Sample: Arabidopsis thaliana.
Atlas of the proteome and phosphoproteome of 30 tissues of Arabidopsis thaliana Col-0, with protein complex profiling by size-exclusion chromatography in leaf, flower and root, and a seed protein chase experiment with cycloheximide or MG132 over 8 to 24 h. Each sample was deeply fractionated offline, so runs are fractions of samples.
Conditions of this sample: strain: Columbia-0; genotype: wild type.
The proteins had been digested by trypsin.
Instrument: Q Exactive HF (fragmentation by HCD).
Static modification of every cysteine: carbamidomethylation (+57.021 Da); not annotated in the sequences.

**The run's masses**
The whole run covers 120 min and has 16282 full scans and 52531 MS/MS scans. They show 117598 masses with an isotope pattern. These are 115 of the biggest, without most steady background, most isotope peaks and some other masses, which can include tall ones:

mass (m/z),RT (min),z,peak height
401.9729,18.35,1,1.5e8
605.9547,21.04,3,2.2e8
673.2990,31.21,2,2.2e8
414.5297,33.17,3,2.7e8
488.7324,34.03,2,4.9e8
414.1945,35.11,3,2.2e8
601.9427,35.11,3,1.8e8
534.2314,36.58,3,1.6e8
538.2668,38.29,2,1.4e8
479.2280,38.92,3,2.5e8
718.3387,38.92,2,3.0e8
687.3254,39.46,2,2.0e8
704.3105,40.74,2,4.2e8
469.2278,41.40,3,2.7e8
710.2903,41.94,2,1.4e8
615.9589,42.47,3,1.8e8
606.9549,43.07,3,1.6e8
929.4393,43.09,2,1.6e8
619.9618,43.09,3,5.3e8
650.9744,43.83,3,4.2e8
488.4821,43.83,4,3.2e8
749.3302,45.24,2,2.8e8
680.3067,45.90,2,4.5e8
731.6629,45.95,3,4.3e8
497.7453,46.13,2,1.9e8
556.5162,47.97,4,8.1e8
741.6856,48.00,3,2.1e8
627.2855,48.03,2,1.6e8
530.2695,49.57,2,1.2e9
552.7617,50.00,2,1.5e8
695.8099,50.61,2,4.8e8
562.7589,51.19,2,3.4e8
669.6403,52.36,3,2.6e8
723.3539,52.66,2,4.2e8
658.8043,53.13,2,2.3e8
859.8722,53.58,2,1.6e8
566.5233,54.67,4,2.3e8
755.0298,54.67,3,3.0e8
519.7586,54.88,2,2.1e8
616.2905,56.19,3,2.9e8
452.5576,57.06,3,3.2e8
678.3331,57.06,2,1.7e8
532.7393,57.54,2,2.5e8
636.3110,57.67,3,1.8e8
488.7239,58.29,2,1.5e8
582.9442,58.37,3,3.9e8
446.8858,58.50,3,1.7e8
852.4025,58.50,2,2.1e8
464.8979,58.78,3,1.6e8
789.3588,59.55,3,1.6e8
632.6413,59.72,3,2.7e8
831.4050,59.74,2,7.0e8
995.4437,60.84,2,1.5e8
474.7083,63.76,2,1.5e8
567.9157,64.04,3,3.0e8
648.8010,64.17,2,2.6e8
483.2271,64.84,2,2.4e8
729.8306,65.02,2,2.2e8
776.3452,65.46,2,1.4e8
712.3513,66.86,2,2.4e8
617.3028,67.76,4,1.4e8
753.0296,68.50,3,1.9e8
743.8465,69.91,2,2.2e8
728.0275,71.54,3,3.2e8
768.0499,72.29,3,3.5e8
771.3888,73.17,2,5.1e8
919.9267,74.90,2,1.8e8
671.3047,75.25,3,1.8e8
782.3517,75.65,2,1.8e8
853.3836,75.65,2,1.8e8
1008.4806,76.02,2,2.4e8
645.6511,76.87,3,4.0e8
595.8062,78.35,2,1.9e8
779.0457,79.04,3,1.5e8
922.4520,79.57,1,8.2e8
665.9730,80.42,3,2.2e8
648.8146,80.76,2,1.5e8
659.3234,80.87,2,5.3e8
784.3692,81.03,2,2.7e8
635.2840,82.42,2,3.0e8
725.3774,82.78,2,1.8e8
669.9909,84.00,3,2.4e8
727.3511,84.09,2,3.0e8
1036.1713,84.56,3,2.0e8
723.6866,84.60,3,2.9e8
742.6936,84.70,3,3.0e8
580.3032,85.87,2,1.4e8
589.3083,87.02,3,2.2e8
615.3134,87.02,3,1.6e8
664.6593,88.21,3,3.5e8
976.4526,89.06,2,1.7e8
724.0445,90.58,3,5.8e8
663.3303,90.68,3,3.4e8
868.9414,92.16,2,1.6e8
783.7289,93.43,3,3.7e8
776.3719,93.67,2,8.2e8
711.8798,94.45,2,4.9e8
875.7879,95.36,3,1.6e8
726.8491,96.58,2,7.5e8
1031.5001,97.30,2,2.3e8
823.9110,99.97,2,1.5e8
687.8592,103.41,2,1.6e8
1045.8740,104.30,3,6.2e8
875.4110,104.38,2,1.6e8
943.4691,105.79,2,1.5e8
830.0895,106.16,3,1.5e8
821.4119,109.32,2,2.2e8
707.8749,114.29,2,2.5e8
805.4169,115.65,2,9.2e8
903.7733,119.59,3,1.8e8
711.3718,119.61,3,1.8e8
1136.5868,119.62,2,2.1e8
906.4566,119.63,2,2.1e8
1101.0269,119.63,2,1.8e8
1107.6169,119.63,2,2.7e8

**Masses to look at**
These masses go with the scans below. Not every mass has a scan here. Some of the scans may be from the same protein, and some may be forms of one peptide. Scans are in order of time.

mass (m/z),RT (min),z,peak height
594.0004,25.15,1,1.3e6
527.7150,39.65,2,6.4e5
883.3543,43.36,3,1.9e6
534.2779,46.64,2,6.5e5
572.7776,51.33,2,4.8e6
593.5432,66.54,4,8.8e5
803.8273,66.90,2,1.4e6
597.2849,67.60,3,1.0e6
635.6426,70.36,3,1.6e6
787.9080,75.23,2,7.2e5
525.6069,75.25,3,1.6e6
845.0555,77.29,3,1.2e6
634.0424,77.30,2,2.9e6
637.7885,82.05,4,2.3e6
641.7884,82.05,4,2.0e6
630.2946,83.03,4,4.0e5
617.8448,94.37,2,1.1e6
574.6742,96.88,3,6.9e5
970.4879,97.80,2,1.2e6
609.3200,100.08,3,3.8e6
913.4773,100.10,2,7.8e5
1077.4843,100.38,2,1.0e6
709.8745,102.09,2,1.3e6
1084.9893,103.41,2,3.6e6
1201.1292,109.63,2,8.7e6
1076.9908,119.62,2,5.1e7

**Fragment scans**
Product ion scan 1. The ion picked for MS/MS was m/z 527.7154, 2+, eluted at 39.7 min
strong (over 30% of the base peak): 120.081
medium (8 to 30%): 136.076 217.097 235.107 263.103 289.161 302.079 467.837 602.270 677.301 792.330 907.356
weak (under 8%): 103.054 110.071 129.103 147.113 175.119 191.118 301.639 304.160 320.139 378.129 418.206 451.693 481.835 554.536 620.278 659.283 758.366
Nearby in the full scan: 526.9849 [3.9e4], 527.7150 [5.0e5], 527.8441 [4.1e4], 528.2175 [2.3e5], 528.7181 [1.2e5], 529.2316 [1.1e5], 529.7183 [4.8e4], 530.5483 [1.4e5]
Top candidate: FDDGW(ox)ENR
Reliability: highly likely
Fragment ions: 120.081 = Imm-F, 175.119 = y1, 235.107 = a2, 263.103 = b2, 289.161 = y2, 301.639 = y4-H2O^2, 378.129 = b3, 418.206 = y3, 602.270 = y4-H2O, 620.278 = y4, 659.283 = y5-H2O, 677.301 = y5, 792.330 = y6, 907.356 = y7

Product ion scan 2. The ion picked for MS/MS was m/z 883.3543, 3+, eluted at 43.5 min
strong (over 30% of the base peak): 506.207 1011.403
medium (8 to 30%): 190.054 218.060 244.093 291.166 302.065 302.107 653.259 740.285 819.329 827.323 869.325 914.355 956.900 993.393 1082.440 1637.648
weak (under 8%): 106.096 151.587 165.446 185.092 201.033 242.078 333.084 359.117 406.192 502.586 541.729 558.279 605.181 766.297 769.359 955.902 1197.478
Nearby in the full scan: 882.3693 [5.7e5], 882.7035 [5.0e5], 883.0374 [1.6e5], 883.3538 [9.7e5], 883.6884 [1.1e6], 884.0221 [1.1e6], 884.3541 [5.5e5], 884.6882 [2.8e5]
Top candidate: GCDNDLGHPLEDQDAPSSSSCN(deam)GSK
Reliability: almost certain
Fragment ions: 185.092 = internal-PS, 218.060 = b2, 244.093 = internal-DQ, 291.166 = y3, 333.084 = b3, 359.117 = internal-DQD, 406.192 = y4, 506.207 = y10^2, 541.729 = y11^2, 653.259 = y6, 740.285 = y7, 819.329 = b15^2, 827.323 = y8, 869.325 = b8, 914.355 = y9, 993.393 = y10-H2O, 1011.403 = y10, 1082.440 = y11, 1197.478 = y12, 1637.648 = b15

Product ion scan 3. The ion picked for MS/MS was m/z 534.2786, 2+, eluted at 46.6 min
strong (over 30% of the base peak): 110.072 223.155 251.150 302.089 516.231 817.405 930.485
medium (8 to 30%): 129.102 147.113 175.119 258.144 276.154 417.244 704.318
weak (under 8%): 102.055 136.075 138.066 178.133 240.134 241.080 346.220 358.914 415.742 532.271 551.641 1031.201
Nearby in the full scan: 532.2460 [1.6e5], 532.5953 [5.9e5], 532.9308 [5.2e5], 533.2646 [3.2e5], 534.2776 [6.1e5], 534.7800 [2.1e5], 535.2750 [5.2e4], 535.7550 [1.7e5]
Top candidate: HILGDDLER
Reliability: almost certain
Fragment ions: 102.055 = Imm-E, 110.072 = Imm-H, 175.119 = y1, 223.155 = a2, 251.150 = b2, 346.220 = b3-H2O, 417.244 = y3, 532.271 = y4, 704.318 = y6, 817.405 = y7, 930.485 = y8

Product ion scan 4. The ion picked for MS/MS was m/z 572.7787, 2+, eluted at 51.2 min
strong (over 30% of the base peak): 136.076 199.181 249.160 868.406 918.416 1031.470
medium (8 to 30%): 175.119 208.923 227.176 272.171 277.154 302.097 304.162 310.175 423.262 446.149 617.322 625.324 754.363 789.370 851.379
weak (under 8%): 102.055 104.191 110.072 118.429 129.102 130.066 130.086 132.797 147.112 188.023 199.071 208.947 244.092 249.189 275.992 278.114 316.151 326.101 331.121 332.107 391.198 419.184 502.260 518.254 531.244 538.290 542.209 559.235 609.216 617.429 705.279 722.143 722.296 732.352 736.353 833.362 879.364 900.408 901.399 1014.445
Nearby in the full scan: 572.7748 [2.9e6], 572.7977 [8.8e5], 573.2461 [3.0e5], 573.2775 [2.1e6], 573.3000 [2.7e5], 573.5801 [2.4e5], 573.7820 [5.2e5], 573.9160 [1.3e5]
Top candidate: IYNESDLYK
Reliability: almost certain
Fragment ions: 102.055 = Imm-E, 129.102 = y1-H2O, 130.086 = y1-NH3, 136.076 = Imm-Y, 147.112 = y1, 244.092 = internal-NE, 249.160 = a2, 277.154 = b2, 278.114 = internal-YN, 304.162 = y5-H2O^2, 310.175 = y2, 316.151 = internal-SDL, 332.107 = internal-ESD, 391.198 = b3, 423.262 = y3, 446.149 = internal-NESD, 538.290 = y4, 625.324 = y5, 705.279 = b6-NH3, 722.296 = b6, 736.353 = y6-H2O, 754.363 = y6, 851.379 = y7-NH3, 868.406 = y7, 1014.445 = y8-NH3, 1031.470 = y8
Likely interfering peptide: LIEGDVVDER (2+), giving 175.119 = y1, 227.176 = b2, 518.254 = y4, 617.322 = y5, 732.352 = y6, 789.370 = y7, 918.416 = y8

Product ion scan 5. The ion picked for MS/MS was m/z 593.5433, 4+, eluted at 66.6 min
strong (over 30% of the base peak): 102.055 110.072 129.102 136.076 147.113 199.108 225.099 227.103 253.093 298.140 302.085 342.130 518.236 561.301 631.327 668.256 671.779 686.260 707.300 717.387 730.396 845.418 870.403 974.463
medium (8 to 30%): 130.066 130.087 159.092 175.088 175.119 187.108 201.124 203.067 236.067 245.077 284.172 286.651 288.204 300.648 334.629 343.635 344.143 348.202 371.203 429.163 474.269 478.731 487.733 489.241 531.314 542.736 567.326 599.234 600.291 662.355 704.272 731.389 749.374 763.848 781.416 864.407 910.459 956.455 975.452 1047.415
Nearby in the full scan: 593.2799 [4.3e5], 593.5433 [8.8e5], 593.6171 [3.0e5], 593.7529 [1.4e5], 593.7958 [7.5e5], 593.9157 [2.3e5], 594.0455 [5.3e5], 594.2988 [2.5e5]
Top candidate: RSGSTIDDHDEEALKWAALEK
Reliability: highly likely
Fragment ions: 102.055 = Imm-E, 110.072 = Imm-H, 129.102 = y1-H2O, 130.066 = y2-NH3^2, 130.087 = y1-NH3, 147.113 = y1, 159.092 = Imm-W, 344.143 = internal-IDD, 489.241 = b5, 531.314 = y5, 542.736 = b10^2, 671.779 = b12^2, 707.300 = b13^2, 717.387 = y6, 763.848 = b14^2, 956.455 = b17^2

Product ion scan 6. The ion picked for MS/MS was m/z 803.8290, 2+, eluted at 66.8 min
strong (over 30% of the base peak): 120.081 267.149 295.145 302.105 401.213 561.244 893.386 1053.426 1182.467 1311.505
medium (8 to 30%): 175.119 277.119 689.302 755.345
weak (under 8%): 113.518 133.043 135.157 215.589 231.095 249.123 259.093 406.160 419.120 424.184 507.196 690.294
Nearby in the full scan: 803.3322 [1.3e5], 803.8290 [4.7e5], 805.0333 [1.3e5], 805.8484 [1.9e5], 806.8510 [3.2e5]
Top candidate: FFEECGFQCPER isolated at M+1
Reliability: almost certain
Fragment ions: 120.081 = Imm-F, 133.043 = Imm-C(cam), 175.119 = y1, 231.095 = internal-EE-CO, 249.123 = internal-FE-CO, 259.093 = internal-EE, 267.149 = a2, 277.119 = internal-FE, 295.145 = b2, 401.213 = y3, 406.160 = internal-FEE, 419.120 = internal-EEC, 424.184 = b3, 561.244 = y4, 689.302 = y5, 893.386 = y7, 1053.426 = y8, 1182.467 = y9, 1311.505 = y10

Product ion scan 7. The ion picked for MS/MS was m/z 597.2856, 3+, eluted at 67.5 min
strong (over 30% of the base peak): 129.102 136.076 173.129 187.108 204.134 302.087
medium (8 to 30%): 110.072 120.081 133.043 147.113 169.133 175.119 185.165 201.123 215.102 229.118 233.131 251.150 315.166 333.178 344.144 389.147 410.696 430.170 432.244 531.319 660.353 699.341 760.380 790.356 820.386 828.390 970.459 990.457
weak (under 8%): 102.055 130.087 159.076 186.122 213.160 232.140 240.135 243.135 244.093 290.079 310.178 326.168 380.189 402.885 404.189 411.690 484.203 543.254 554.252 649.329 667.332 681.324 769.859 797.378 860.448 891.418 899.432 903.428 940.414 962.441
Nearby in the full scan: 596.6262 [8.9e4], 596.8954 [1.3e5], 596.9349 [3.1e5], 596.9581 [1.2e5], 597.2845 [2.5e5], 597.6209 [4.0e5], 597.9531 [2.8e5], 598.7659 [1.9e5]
Top candidate: YEHLGVEAACEVVEGK
Reliability: almost certain
Fragment ions: 102.055 = Imm-E, 110.072 = Imm-H, 129.102 = y1-H2O, 130.087 = y1-NH3, 133.043 = Imm-C(cam), 136.076 = Imm-Y, 147.113 = y1, 186.122 = y2-H2O, 187.108 = y2-NH3, 204.134 = y2, 315.166 = y3-H2O, 333.178 = y3, 389.147 = internal-CEV, 410.696 = y7^2, 430.170 = b3, 432.244 = y4, 531.319 = y5, 543.254 = b4, 660.353 = y6, 681.324 = b6-H2O, 699.341 = b6, 820.386 = y7, 828.390 = b7, 891.418 = y8, 899.432 = b8, 970.459 = b9

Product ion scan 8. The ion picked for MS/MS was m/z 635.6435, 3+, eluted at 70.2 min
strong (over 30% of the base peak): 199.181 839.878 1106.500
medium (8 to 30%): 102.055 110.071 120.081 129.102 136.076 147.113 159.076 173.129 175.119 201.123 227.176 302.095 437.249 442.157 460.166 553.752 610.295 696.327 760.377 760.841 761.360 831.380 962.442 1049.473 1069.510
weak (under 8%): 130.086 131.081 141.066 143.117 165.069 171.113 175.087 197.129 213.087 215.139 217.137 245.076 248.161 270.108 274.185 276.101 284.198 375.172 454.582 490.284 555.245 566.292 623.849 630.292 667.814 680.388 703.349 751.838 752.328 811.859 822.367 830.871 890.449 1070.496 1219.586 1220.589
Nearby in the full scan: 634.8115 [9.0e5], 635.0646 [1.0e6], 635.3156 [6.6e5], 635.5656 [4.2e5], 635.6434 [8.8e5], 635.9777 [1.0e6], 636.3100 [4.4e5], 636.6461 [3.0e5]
Top candidate: LIGTEGDIGSW(ox)GHEYVR
Reliability: highly likely
Fragment ions: 102.055 = Imm-E, 110.071 = Imm-H, 131.081 = internal-GT-CO, 136.076 = Imm-Y, 141.066 = internal-GT-H2O, 143.117 = internal-IG-CO, 159.076 = internal-GT, 171.113 = internal-IG, 175.119 = y1, 199.181 = a2, 227.176 = b2, 274.185 = y2, 284.198 = b3, 437.249 = y3, 553.752 = y9^2, 566.292 = y4, 610.295 = y10^2, 667.814 = y11^2, 696.327 = y12^2, 703.349 = y5, 751.838 = y13-H2O^2, 752.328 = y13-NH3^2, 760.377 = y6, 760.841 = y13^2, 830.871 = y15-H2O^2, 831.380 = y15-H2O^2 isotope, 839.878 = y15^2, 962.442 = y7, 1049.473 = y8, 1106.500 = y9, 1219.586 = y10

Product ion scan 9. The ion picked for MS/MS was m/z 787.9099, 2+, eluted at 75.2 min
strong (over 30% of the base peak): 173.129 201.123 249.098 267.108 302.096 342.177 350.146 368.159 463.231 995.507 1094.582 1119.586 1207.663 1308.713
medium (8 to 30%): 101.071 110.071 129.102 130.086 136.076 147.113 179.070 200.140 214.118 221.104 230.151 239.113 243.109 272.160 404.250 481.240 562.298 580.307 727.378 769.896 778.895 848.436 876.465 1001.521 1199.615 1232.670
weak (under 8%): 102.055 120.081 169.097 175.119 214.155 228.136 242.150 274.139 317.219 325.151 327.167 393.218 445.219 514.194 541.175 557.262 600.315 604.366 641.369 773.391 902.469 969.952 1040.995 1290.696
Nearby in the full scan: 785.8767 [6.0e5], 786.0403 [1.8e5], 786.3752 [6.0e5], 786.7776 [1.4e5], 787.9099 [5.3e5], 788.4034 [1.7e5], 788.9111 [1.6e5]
Top candidate: EHTLVFEDSISGIK
Reliability: almost certain
Fragment ions: 102.055 = a1, 110.071 = Imm-H, 120.081 = Imm-F, 129.102 = y1-H2O, 130.086 = y1-NH3, 147.113 = y1, 173.129 = internal-SI-CO, 201.123 = internal-SI, 239.113 = a2, 249.098 = b2-H2O, 267.108 = b2, 317.219 = y3, 350.146 = b3-H2O, 368.159 = b3, 404.250 = y4, 463.231 = b4-H2O, 481.240 = b4, 562.298 = b5-H2O, 580.307 = b5, 604.366 = y6, 727.378 = b6, 778.895 = parent-H2O^2, 848.436 = y8, 995.507 = y9, 1094.582 = y10, 1207.663 = y11, 1290.696 = y12-H2O, 1308.713 = y12
Likely interfering peptide: VNQIGSVTESIEAVK (2+), giving 214.118 = b2, 342.177 = b3, 876.465 = y8, 1119.586 = y11, 1232.670 = y12

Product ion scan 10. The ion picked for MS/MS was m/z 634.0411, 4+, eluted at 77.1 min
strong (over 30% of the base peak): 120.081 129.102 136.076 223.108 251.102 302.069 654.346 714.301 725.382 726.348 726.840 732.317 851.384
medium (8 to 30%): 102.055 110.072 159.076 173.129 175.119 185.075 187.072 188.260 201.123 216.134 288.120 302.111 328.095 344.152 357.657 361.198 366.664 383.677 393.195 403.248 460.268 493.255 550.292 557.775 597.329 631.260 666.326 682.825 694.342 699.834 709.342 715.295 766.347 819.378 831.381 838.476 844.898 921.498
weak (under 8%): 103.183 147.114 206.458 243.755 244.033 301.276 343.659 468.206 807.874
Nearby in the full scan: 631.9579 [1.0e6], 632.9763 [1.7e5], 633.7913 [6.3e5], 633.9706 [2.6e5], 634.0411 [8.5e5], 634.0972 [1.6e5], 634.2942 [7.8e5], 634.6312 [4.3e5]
Top candidate: SKEDGNTVSYSSYEM(ox)LAGHVWR isolated at M+1
Reliability: almost certain
Fragment ions: 102.055 = Imm-E, 110.072 = Imm-H, 136.076 = Imm-Y, 173.129 = internal-TV-CO, 175.119 = y1, 201.123 = internal-TV, 216.134 = b2, 223.108 = internal-SY-CO, 251.102 = internal-SY, 357.657 = b7-H2O^2, 361.198 = y2, 366.664 = b7^2, 460.268 = y3, 493.255 = y8^2, 557.775 = y9^2, 597.329 = y4, 631.260 = b6, 654.346 = y5, 682.825 = y11^2, 694.342 = y12-CH4SO^2, 714.301 = b7-H2O, 715.295 = b7-NH3, 725.382 = y6, 726.348 = y12^2, 732.317 = b7, 807.874 = y13^2, 831.381 = b8, 838.476 = y7, 851.384 = y14^2

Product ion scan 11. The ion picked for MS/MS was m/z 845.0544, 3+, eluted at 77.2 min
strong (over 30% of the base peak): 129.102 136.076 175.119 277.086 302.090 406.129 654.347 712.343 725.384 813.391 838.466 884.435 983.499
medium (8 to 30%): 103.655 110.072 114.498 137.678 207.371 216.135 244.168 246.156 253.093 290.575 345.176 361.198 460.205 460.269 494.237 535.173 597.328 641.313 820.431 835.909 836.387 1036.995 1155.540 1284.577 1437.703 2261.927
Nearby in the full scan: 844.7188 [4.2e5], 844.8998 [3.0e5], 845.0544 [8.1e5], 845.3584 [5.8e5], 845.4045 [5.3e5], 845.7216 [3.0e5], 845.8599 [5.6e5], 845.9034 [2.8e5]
Top candidate: SKEDGNTVSYSSYEM(ox)LAGHVWR isolated at M+1
Reliability: highly likely
Fragment ions: 110.072 = Imm-H, 136.076 = Imm-Y, 175.119 = y1, 216.135 = b2, 345.176 = b3, 361.198 = y2, 460.205 = b4, 460.269 = y3, 597.328 = y4, 654.347 = y5, 725.384 = y6, 838.466 = y7

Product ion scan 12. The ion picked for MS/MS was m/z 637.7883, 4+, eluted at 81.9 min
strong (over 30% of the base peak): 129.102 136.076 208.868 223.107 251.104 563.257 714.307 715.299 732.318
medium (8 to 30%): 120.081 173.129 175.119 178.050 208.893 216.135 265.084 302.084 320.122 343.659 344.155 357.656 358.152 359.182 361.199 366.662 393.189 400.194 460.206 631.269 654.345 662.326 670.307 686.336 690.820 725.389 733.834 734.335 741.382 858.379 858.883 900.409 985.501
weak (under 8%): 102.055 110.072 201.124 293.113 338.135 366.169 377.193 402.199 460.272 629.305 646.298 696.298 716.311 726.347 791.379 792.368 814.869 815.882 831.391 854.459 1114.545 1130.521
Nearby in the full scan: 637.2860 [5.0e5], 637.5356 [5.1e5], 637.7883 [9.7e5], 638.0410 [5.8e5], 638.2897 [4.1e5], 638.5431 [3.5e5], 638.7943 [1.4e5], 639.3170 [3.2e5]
Top candidate: SKEDGNTVSYSSYEM(diox)LAGHVWR
Reliability: highly likely
Fragment ions: 102.055 = Imm-E, 110.072 = Imm-H, 136.076 = Imm-Y, 173.129 = internal-TV-CO, 175.119 = y1, 201.124 = internal-TV, 216.135 = b2, 223.107 = internal-SY-CO, 251.104 = internal-SY, 293.113 = internal-YE, 320.122 = internal-SYS-H2O, 338.135 = internal-SYS, 357.656 = b7-H2O^2, 358.152 = b7-NH3^2, 361.199 = y2, 366.662 = b7^2, 402.199 = internal-NTVS, 460.206 = b4, 460.272 = y3, 631.269 = b6, 654.345 = y5, 690.820 = y11^2, 714.307 = b7-H2O, 715.299 = b7-NH3, 725.389 = y6, 732.318 = b7, 734.335 = y12^2, 815.882 = y13^2, 831.391 = b8, 900.409 = b9-H2O, 1130.521 = y9

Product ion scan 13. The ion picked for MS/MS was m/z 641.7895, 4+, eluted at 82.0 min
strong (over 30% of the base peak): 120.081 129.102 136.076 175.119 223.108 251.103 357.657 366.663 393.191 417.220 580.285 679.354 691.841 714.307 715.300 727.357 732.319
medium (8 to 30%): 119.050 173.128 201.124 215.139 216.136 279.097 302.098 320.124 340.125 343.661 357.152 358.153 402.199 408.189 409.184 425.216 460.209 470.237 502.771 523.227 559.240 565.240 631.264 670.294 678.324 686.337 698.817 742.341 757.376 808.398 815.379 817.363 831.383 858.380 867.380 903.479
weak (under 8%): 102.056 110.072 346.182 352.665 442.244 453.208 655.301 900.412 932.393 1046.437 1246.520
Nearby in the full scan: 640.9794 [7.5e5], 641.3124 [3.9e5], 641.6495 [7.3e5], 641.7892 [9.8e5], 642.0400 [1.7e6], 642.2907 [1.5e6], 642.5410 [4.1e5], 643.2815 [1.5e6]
Against scan 12, this peptide measures about 16.00 Da heavier. The peaks in common include that scan's b2, b4, b6, b7, b7^2, b8 and y1. Shifted by that mass, divided by the ion's charge: scan 12's y11^2 to 698.817, y12^2 to 742.341.
Top candidate: SKEDGNTVSYSSYEM(ox)LAGHVW(diox)R
Reliability: highly likely
Fragment ions: 102.056 = Imm-E, 110.072 = Imm-H, 136.076 = Imm-Y, 173.128 = internal-TV-CO, 175.119 = y1, 201.124 = internal-TV, 216.136 = b2, 223.108 = internal-SY-CO, 251.103 = internal-SY, 302.098 = internal-EDG, 357.657 = b7-H2O^2, 358.153 = b7-NH3^2, 366.663 = b7^2, 393.191 = y2, 402.199 = internal-NTVS, 460.209 = b4, 631.264 = b6, 655.301 = y10^2, 686.337 = y5, 698.817 = y11^2, 714.307 = b7-H2O, 715.300 = b7-NH3, 732.319 = b7, 742.341 = y12^2, 757.376 = y6, 831.383 = b8, 858.380 = y14-H2O^2, 867.380 = y14^2, 900.412 = b9-H2O

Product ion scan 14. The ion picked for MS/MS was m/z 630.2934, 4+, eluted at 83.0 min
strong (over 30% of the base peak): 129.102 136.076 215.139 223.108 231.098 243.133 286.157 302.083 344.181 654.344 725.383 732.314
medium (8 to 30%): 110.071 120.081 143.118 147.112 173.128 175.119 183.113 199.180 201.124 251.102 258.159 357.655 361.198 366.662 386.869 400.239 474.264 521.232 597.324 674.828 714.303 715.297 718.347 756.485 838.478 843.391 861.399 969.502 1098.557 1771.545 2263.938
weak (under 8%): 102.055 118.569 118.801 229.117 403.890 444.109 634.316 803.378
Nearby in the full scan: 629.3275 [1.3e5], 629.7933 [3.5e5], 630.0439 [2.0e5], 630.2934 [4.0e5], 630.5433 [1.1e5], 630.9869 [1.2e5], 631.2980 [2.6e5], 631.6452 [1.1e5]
Top candidate: SKEDGNTVSYSSYEMLAGHVWR isolated at M+2
Reliability: almost certain
Fragment ions: 102.055 = Imm-E, 110.071 = Imm-H, 136.076 = Imm-Y, 175.119 = y1, 357.655 = b7-H2O^2, 361.198 = y2, 366.662 = b7^2, 597.324 = y4, 654.344 = y5, 674.828 = y11^2, 714.303 = b7-H2O, 715.297 = b7-NH3, 718.347 = y12^2, 725.383 = y6, 732.314 = b7, 838.478 = y7, 843.391 = y14^2, 969.502 = y8, 1098.557 = y9

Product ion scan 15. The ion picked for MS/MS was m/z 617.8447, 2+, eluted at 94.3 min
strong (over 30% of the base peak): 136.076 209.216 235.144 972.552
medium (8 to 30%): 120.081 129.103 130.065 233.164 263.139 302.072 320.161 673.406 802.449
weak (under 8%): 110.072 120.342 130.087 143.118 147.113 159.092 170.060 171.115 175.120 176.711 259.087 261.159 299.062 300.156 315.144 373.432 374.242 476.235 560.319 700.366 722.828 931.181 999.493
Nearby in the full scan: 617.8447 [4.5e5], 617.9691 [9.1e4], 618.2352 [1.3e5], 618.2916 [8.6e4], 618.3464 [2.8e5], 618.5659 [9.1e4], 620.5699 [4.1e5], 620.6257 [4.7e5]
Top candidate: YVGLELWQVK
Reliability: almost certain
Fragment ions: 129.103 = y1-H2O, 130.087 = y1-NH3, 136.076 = Imm-Y, 143.118 = internal-GL-CO, 147.113 = y1, 159.092 = Imm-W, 171.115 = internal-GL, 235.144 = a2, 263.139 = b2, 300.156 = internal-GLE, 315.144 = internal-WQ, 320.161 = b3, 374.242 = y3, 560.319 = y4, 673.406 = y5, 802.449 = y6, 972.552 = y8

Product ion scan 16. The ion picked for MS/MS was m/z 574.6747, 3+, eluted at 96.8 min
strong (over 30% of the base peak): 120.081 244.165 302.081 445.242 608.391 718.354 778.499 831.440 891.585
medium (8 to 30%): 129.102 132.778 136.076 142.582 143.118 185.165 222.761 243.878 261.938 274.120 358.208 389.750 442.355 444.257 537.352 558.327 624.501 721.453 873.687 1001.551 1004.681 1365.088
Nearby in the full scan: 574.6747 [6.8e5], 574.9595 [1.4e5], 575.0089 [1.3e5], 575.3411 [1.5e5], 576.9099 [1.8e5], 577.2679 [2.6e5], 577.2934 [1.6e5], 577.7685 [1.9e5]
Top candidate: RAVPLALGLLCISNPK
Reliability: almost certain
Fragment ions: 129.102 = y1-H2O, 244.165 = y2, 358.208 = y3, 389.750 = b8^2, 445.242 = y4, 537.352 = b5, 558.327 = y5, 608.391 = b6, 718.354 = y6, 778.499 = b8, 831.440 = y7, 891.585 = b9, 1001.551 = y9, 1004.681 = b10

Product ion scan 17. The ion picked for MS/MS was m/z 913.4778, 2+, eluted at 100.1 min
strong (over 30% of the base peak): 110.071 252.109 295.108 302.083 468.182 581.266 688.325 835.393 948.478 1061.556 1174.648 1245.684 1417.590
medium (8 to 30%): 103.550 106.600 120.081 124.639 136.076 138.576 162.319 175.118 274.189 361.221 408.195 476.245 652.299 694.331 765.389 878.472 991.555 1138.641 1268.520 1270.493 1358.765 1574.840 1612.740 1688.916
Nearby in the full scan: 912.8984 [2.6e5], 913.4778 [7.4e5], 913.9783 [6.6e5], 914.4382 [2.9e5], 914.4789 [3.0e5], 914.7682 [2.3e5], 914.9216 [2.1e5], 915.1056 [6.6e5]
Top candidate: HNSEIALLLFPDDVSR
Reliability: almost certain
Fragment ions: 110.071 = Imm-H, 120.081 = Imm-F, 175.118 = y1, 252.109 = b2, 361.221 = y3, 468.182 = b4, 476.245 = y4, 581.266 = b5, 652.299 = b6, 688.325 = y6, 765.389 = b7, 835.393 = y7, 878.472 = b8, 948.478 = y8, 991.555 = b9, 1061.556 = y9, 1174.648 = y10, 1245.684 = y11, 1358.765 = y12, 1574.840 = y14

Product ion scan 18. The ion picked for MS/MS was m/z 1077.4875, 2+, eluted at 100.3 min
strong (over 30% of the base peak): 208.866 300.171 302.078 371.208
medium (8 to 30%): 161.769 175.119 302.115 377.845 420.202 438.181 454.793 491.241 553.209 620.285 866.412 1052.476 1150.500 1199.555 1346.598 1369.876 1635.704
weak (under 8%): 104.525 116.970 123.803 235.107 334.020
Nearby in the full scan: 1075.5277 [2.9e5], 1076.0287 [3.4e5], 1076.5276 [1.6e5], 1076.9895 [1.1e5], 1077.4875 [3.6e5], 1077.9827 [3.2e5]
Top candidate: AYADGTQTFFN(deam)AFVEAMNR
Reliability: highly likely
Fragment ions: 175.119 = y1, 235.107 = b2, 420.202 = y3, 491.241 = y4, 620.285 = y5, 866.412 = y7, 1052.476 = y9, 1199.555 = y10, 1346.598 = y11

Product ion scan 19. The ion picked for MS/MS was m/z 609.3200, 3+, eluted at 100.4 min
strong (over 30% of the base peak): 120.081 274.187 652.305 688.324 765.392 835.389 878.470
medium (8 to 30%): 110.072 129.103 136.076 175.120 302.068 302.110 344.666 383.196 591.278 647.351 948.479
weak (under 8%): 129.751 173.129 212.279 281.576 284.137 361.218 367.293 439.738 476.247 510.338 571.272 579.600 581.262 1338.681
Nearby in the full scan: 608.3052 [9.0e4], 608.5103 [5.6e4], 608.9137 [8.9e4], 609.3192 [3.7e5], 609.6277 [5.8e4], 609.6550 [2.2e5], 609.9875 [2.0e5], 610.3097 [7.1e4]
Same neutral mass as scan 17, at another charge and at about the same time. Shared peaks include scan 17's b7, b8, y1, y3, y4, y6, y7 and y8.
Top candidate: HNSEIALLLFPDDVSR
Reliability: almost certain
Fragment ions: 110.072 = Imm-H, 120.081 = Imm-F, 175.120 = y1, 344.666 = y6^2, 361.218 = y3, 383.196 = b7^2, 439.738 = b8^2, 476.247 = y4, 581.262 = b5, 591.278 = y5, 652.305 = b6, 688.324 = y6, 765.392 = b7, 835.389 = y7, 878.470 = b8, 948.479 = y8

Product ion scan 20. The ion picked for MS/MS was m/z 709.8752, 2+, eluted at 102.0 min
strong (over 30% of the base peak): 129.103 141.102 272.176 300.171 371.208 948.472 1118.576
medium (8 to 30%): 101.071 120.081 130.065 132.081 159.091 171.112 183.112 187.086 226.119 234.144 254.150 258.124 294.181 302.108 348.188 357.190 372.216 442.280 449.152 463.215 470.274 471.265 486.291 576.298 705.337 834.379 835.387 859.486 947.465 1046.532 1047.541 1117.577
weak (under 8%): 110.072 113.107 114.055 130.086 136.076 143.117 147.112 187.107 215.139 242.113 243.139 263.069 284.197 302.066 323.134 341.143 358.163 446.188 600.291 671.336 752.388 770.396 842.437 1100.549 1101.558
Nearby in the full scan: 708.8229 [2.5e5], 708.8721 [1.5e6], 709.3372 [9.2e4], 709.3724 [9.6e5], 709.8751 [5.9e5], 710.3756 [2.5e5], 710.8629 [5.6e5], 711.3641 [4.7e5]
Top candidate: LWAVLEELDNKS isolated at M+2
Reliability: almost certain
Fragment ions: 159.091 = Imm-W, 234.144 = y2, 272.176 = a2, 284.197 = internal-AVL, 300.171 = b2, 348.188 = y3, 357.190 = internal-WAV, 358.163 = internal-ELD, 371.208 = b3, 442.280 = a4, 446.188 = y4-NH3, 463.215 = y4, 470.274 = b4, 576.298 = y5, 705.337 = y6, 834.379 = y7, 835.387 = y7 isotope, 947.465 = y8, 948.472 = y8 isotope, 1046.532 = y9, 1047.541 = y9 isotope, 1100.549 = y10-NH3, 1101.558 = y10-NH3 isotope, 1117.577 = y10, 1118.576 = y10 isotope

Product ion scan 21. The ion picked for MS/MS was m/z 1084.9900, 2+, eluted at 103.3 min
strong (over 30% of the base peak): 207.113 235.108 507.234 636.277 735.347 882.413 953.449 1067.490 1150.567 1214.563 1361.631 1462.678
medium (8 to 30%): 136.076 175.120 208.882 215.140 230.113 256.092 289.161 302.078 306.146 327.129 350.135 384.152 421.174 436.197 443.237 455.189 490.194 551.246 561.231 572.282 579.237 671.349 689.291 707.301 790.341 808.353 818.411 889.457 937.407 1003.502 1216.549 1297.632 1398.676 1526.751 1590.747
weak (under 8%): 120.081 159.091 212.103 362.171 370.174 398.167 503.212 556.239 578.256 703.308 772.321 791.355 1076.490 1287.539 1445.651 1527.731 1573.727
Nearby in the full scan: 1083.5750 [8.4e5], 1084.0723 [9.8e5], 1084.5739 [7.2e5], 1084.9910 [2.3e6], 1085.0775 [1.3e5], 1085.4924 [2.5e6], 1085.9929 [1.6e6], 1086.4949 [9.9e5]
Against scan 18, this peptide measures about 15.01 Da heavier. The peaks in common include that scan's b2 and y1. Moved by the same mass: scan 18's y9 to 1067.490, y10 to 1214.563, y11 to 1361.631.
Top candidate: AYADGTQTFFNAFVEAM(ox)NR
Reliability: almost certain
Fragment ions: 120.081 = Imm-F, 136.076 = Imm-Y, 175.120 = y1, 207.113 = a2, 212.103 = internal-TQ-H2O, 230.113 = internal-TQ, 235.108 = b2, 289.161 = y2, 306.146 = b3, 350.135 = internal-YAD, 421.174 = b4, 436.197 = y3, 443.237 = y4-CH4SO, 507.234 = y4, 551.246 = a6, 561.231 = b6-H2O, 572.282 = y5-CH4SO, 579.237 = b6, 636.277 = y5, 671.349 = y6-CH4SO, 689.291 = b7-H2O, 707.301 = b7, 735.347 = y6, 790.341 = b8-H2O, 808.353 = b8, 818.411 = y7-CH4SO, 882.413 = y7, 889.457 = y8-CH4SO, 937.407 = b9-H2O, 953.449 = y8, 1003.502 = y9-CH4SO, 1067.490 = y9, 1076.490 = parent-NH3^2, 1150.567 = y10-CH4SO, 1214.563 = y10, 1297.632 = y11-CH4SO, 1361.631 = y11, 1398.676 = y12-CH4SO, 1445.651 = y12-NH3, 1462.678 = y12, 1573.727 = y13-NH3, 1590.747 = y13

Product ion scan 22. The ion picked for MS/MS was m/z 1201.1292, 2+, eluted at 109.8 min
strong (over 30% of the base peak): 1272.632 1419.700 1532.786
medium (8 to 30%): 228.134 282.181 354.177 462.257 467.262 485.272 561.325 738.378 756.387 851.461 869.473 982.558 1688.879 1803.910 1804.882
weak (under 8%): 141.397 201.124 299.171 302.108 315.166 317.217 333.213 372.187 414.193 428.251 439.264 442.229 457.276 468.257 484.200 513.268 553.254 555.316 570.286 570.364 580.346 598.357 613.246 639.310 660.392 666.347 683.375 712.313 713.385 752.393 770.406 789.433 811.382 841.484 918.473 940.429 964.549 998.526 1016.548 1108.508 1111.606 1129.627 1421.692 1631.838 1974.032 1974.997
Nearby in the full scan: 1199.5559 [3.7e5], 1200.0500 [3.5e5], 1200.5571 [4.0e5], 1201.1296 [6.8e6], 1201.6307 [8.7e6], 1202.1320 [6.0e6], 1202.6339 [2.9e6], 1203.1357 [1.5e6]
Top candidate: ISVQGIDGVLFPQEEEVVESVK
Reliability: almost certain
Fragment ions: 201.124 = b2, 228.134 = internal-VQ, 282.181 = b3-H2O, 299.171 = internal-QGI, 315.166 = internal-SVQ, 333.213 = y3, 372.187 = internal-SVQG, 428.251 = b4, 457.276 = a5, 462.257 = y4, 467.262 = b5-H2O, 485.272 = b5, 561.325 = y5, 570.364 = a6, 580.346 = b6-H2O, 598.357 = b6, 613.246 = internal-PQEEE, 660.392 = y6, 712.313 = internal-PQEEEV, 713.385 = b7, 752.393 = b8-H2O, 770.406 = b8, 789.433 = y7, 841.484 = a9, 851.461 = b9-H2O, 869.473 = b9, 918.473 = y8, 964.549 = b10-H2O, 982.558 = b10, 1111.606 = b11-H2O, 1129.627 = b11, 1272.632 = y11, 1419.700 = y12, 1532.786 = y13, 1631.838 = y14, 1688.879 = y15, 1803.910 = y16

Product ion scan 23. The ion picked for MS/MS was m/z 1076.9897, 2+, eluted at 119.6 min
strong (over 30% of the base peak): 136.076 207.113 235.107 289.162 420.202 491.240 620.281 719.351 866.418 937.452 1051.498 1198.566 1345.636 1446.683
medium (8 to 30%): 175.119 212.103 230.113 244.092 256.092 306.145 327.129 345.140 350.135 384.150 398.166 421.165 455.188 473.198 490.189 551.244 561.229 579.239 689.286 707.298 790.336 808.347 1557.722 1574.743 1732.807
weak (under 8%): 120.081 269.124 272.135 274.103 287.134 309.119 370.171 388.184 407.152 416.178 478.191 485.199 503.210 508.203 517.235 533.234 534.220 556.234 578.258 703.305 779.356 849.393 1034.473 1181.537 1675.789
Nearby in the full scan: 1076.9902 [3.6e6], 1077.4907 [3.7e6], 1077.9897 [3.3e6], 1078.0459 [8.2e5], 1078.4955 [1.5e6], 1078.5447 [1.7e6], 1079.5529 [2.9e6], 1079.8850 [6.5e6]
Relative to scan 18, this peptide measures about 1.00 Da lighter. The peaks in common include that scan's b2, y1, y3, y4, y5 and y7. Moved by the same mass: scan 18's y9 to 1051.498, y10 to 1198.566.
Top candidate: AYADGTQTFFNAFVEAMNR
Reliability: almost certain
Fragment ions: 120.081 = Imm-F, 136.076 = Imm-Y, 175.119 = y1, 207.113 = a2, 212.103 = internal-TQ-H2O, 230.113 = internal-TQ, 235.107 = b2, 244.092 = internal-ADG, 256.092 = internal-DGT-H2O, 269.124 = internal-GTQ-H2O, 272.135 = y2-NH3, 274.103 = internal-DGT, 287.134 = internal-GTQ, 289.162 = y2, 306.145 = b3, 345.140 = internal-ADGT, 350.135 = internal-YAD, 388.184 = internal-GTQT, 420.202 = y3, 478.191 = b5, 491.240 = y4, 551.244 = a6, 561.229 = b6-H2O, 579.239 = b6, 620.281 = y5, 689.286 = b7-H2O, 707.298 = b7, 719.351 = y6, 779.356 = y13-NH3^2, 790.336 = b8-H2O, 808.347 = b8, 849.393 = y7-NH3, 866.418 = y7, 937.452 = y8, 1034.473 = y9-NH3, 1051.498 = y9, 1181.537 = y10-NH3, 1198.566 = y10, 1345.636 = y11, 1446.683 = y12, 1557.722 = y13-NH3, 1574.743 = y13, 1675.789 = y14, 1732.807 = y15

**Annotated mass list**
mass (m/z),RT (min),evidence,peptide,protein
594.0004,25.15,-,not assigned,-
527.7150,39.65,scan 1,FDDGW(ox)ENR,CRT2
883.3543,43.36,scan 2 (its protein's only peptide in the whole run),GCDNDLGHPLEDQDAPSSSSCN(deam)GSK,RING-type domain-containing protein (A0A178VJF6) (rests on one peptide)
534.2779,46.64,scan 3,HILGDDLER,MED14
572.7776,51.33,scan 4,IYNESDLYK,ABCG33
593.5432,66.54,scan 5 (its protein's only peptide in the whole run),RSGSTIDDHDEEALKWAALEK,ABCG29 (rests on one peptide)
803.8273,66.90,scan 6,FFEECGFQCPER isolated at M+1,ABCG33
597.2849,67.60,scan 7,YEHLGVEAACEVVEGK,ABCG33
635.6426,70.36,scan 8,LIGTEGDIGSW(ox)GHEYVR,RPN1A
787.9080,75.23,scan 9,EHTLVFEDSISGIK,SGPP
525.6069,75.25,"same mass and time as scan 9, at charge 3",EHTLVFEDSISGIK,SGPP
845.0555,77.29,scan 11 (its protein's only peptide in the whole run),SKEDGNTVSYSSYEM(ox)LAGHVWR isolated at M+1,HST (rests on one peptide)
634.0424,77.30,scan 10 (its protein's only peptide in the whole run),SKEDGNTVSYSSYEM(ox)LAGHVWR isolated at M+1,HST (rests on one peptide)
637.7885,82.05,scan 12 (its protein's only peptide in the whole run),SKEDGNTVSYSSYEM(diox)LAGHVWR,HST (rests on one peptide)
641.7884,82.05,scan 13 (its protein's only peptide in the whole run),SKEDGNTVSYSSYEM(ox)LAGHVW(diox)R,HST (rests on one peptide)
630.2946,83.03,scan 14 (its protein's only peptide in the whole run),SKEDGNTVSYSSYEMLAGHVWR isolated at M+2,HST (rests on one peptide)
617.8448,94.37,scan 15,YVGLELWQVK,CRT2
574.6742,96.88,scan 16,RAVPLALGLLCISNPK,RPN1A (or a close relative)
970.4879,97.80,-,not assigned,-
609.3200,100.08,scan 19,HNSEIALLLFPDDVSR,SGPP
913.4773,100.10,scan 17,HNSEIALLLFPDDVSR,SGPP
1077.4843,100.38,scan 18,AYADGTQTFFN(deam)AFVEAMNR,PER34 (or a close relative)
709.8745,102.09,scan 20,LWAVLEELDNKS isolated at M+2,SGPP
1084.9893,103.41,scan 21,AYADGTQTFFNAFVEAM(ox)NR,PER34 (or a close relative)
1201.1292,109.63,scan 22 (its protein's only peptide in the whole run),ISVQGIDGVLFPQEEEVVESVK,FLA17 (rests on one peptide)
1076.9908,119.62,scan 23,AYADGTQTFFNAFVEAMNR,PER34 (or a close relative)

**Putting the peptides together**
- Scans 1 and 15: 2 peptides of Calreticulin-2 (CRT2, Q38858). These scans cover residues 30-37 and 317-326 of its 424 residues.
- Scans 4, 6 and 7: 3 peptides of ABC transporter G family member 33 (ABCG33, Q9ZUT8). These scans cover residues 108-123, 402-413 and 1099-1107 of its 1413 residues.
- Scans 8 and 16: 2 peptides of 26S proteasome non-ATPase regulatory subunit 2 homolog A (RPN1A, Q9SIV2). These scans cover residues 140-156 and 670-685 of its 891 residues. 1 of the peptides could also come from a close relative.
- Scans 9, 17, 19 and 20: 3 peptides of Haloacid dehalogenase-like hydrolase domain-containing protein Sgpp (SGPP, Q9ZVJ5). These scans cover residues 72-87, 182-195 and 233-244 of its 244 residues.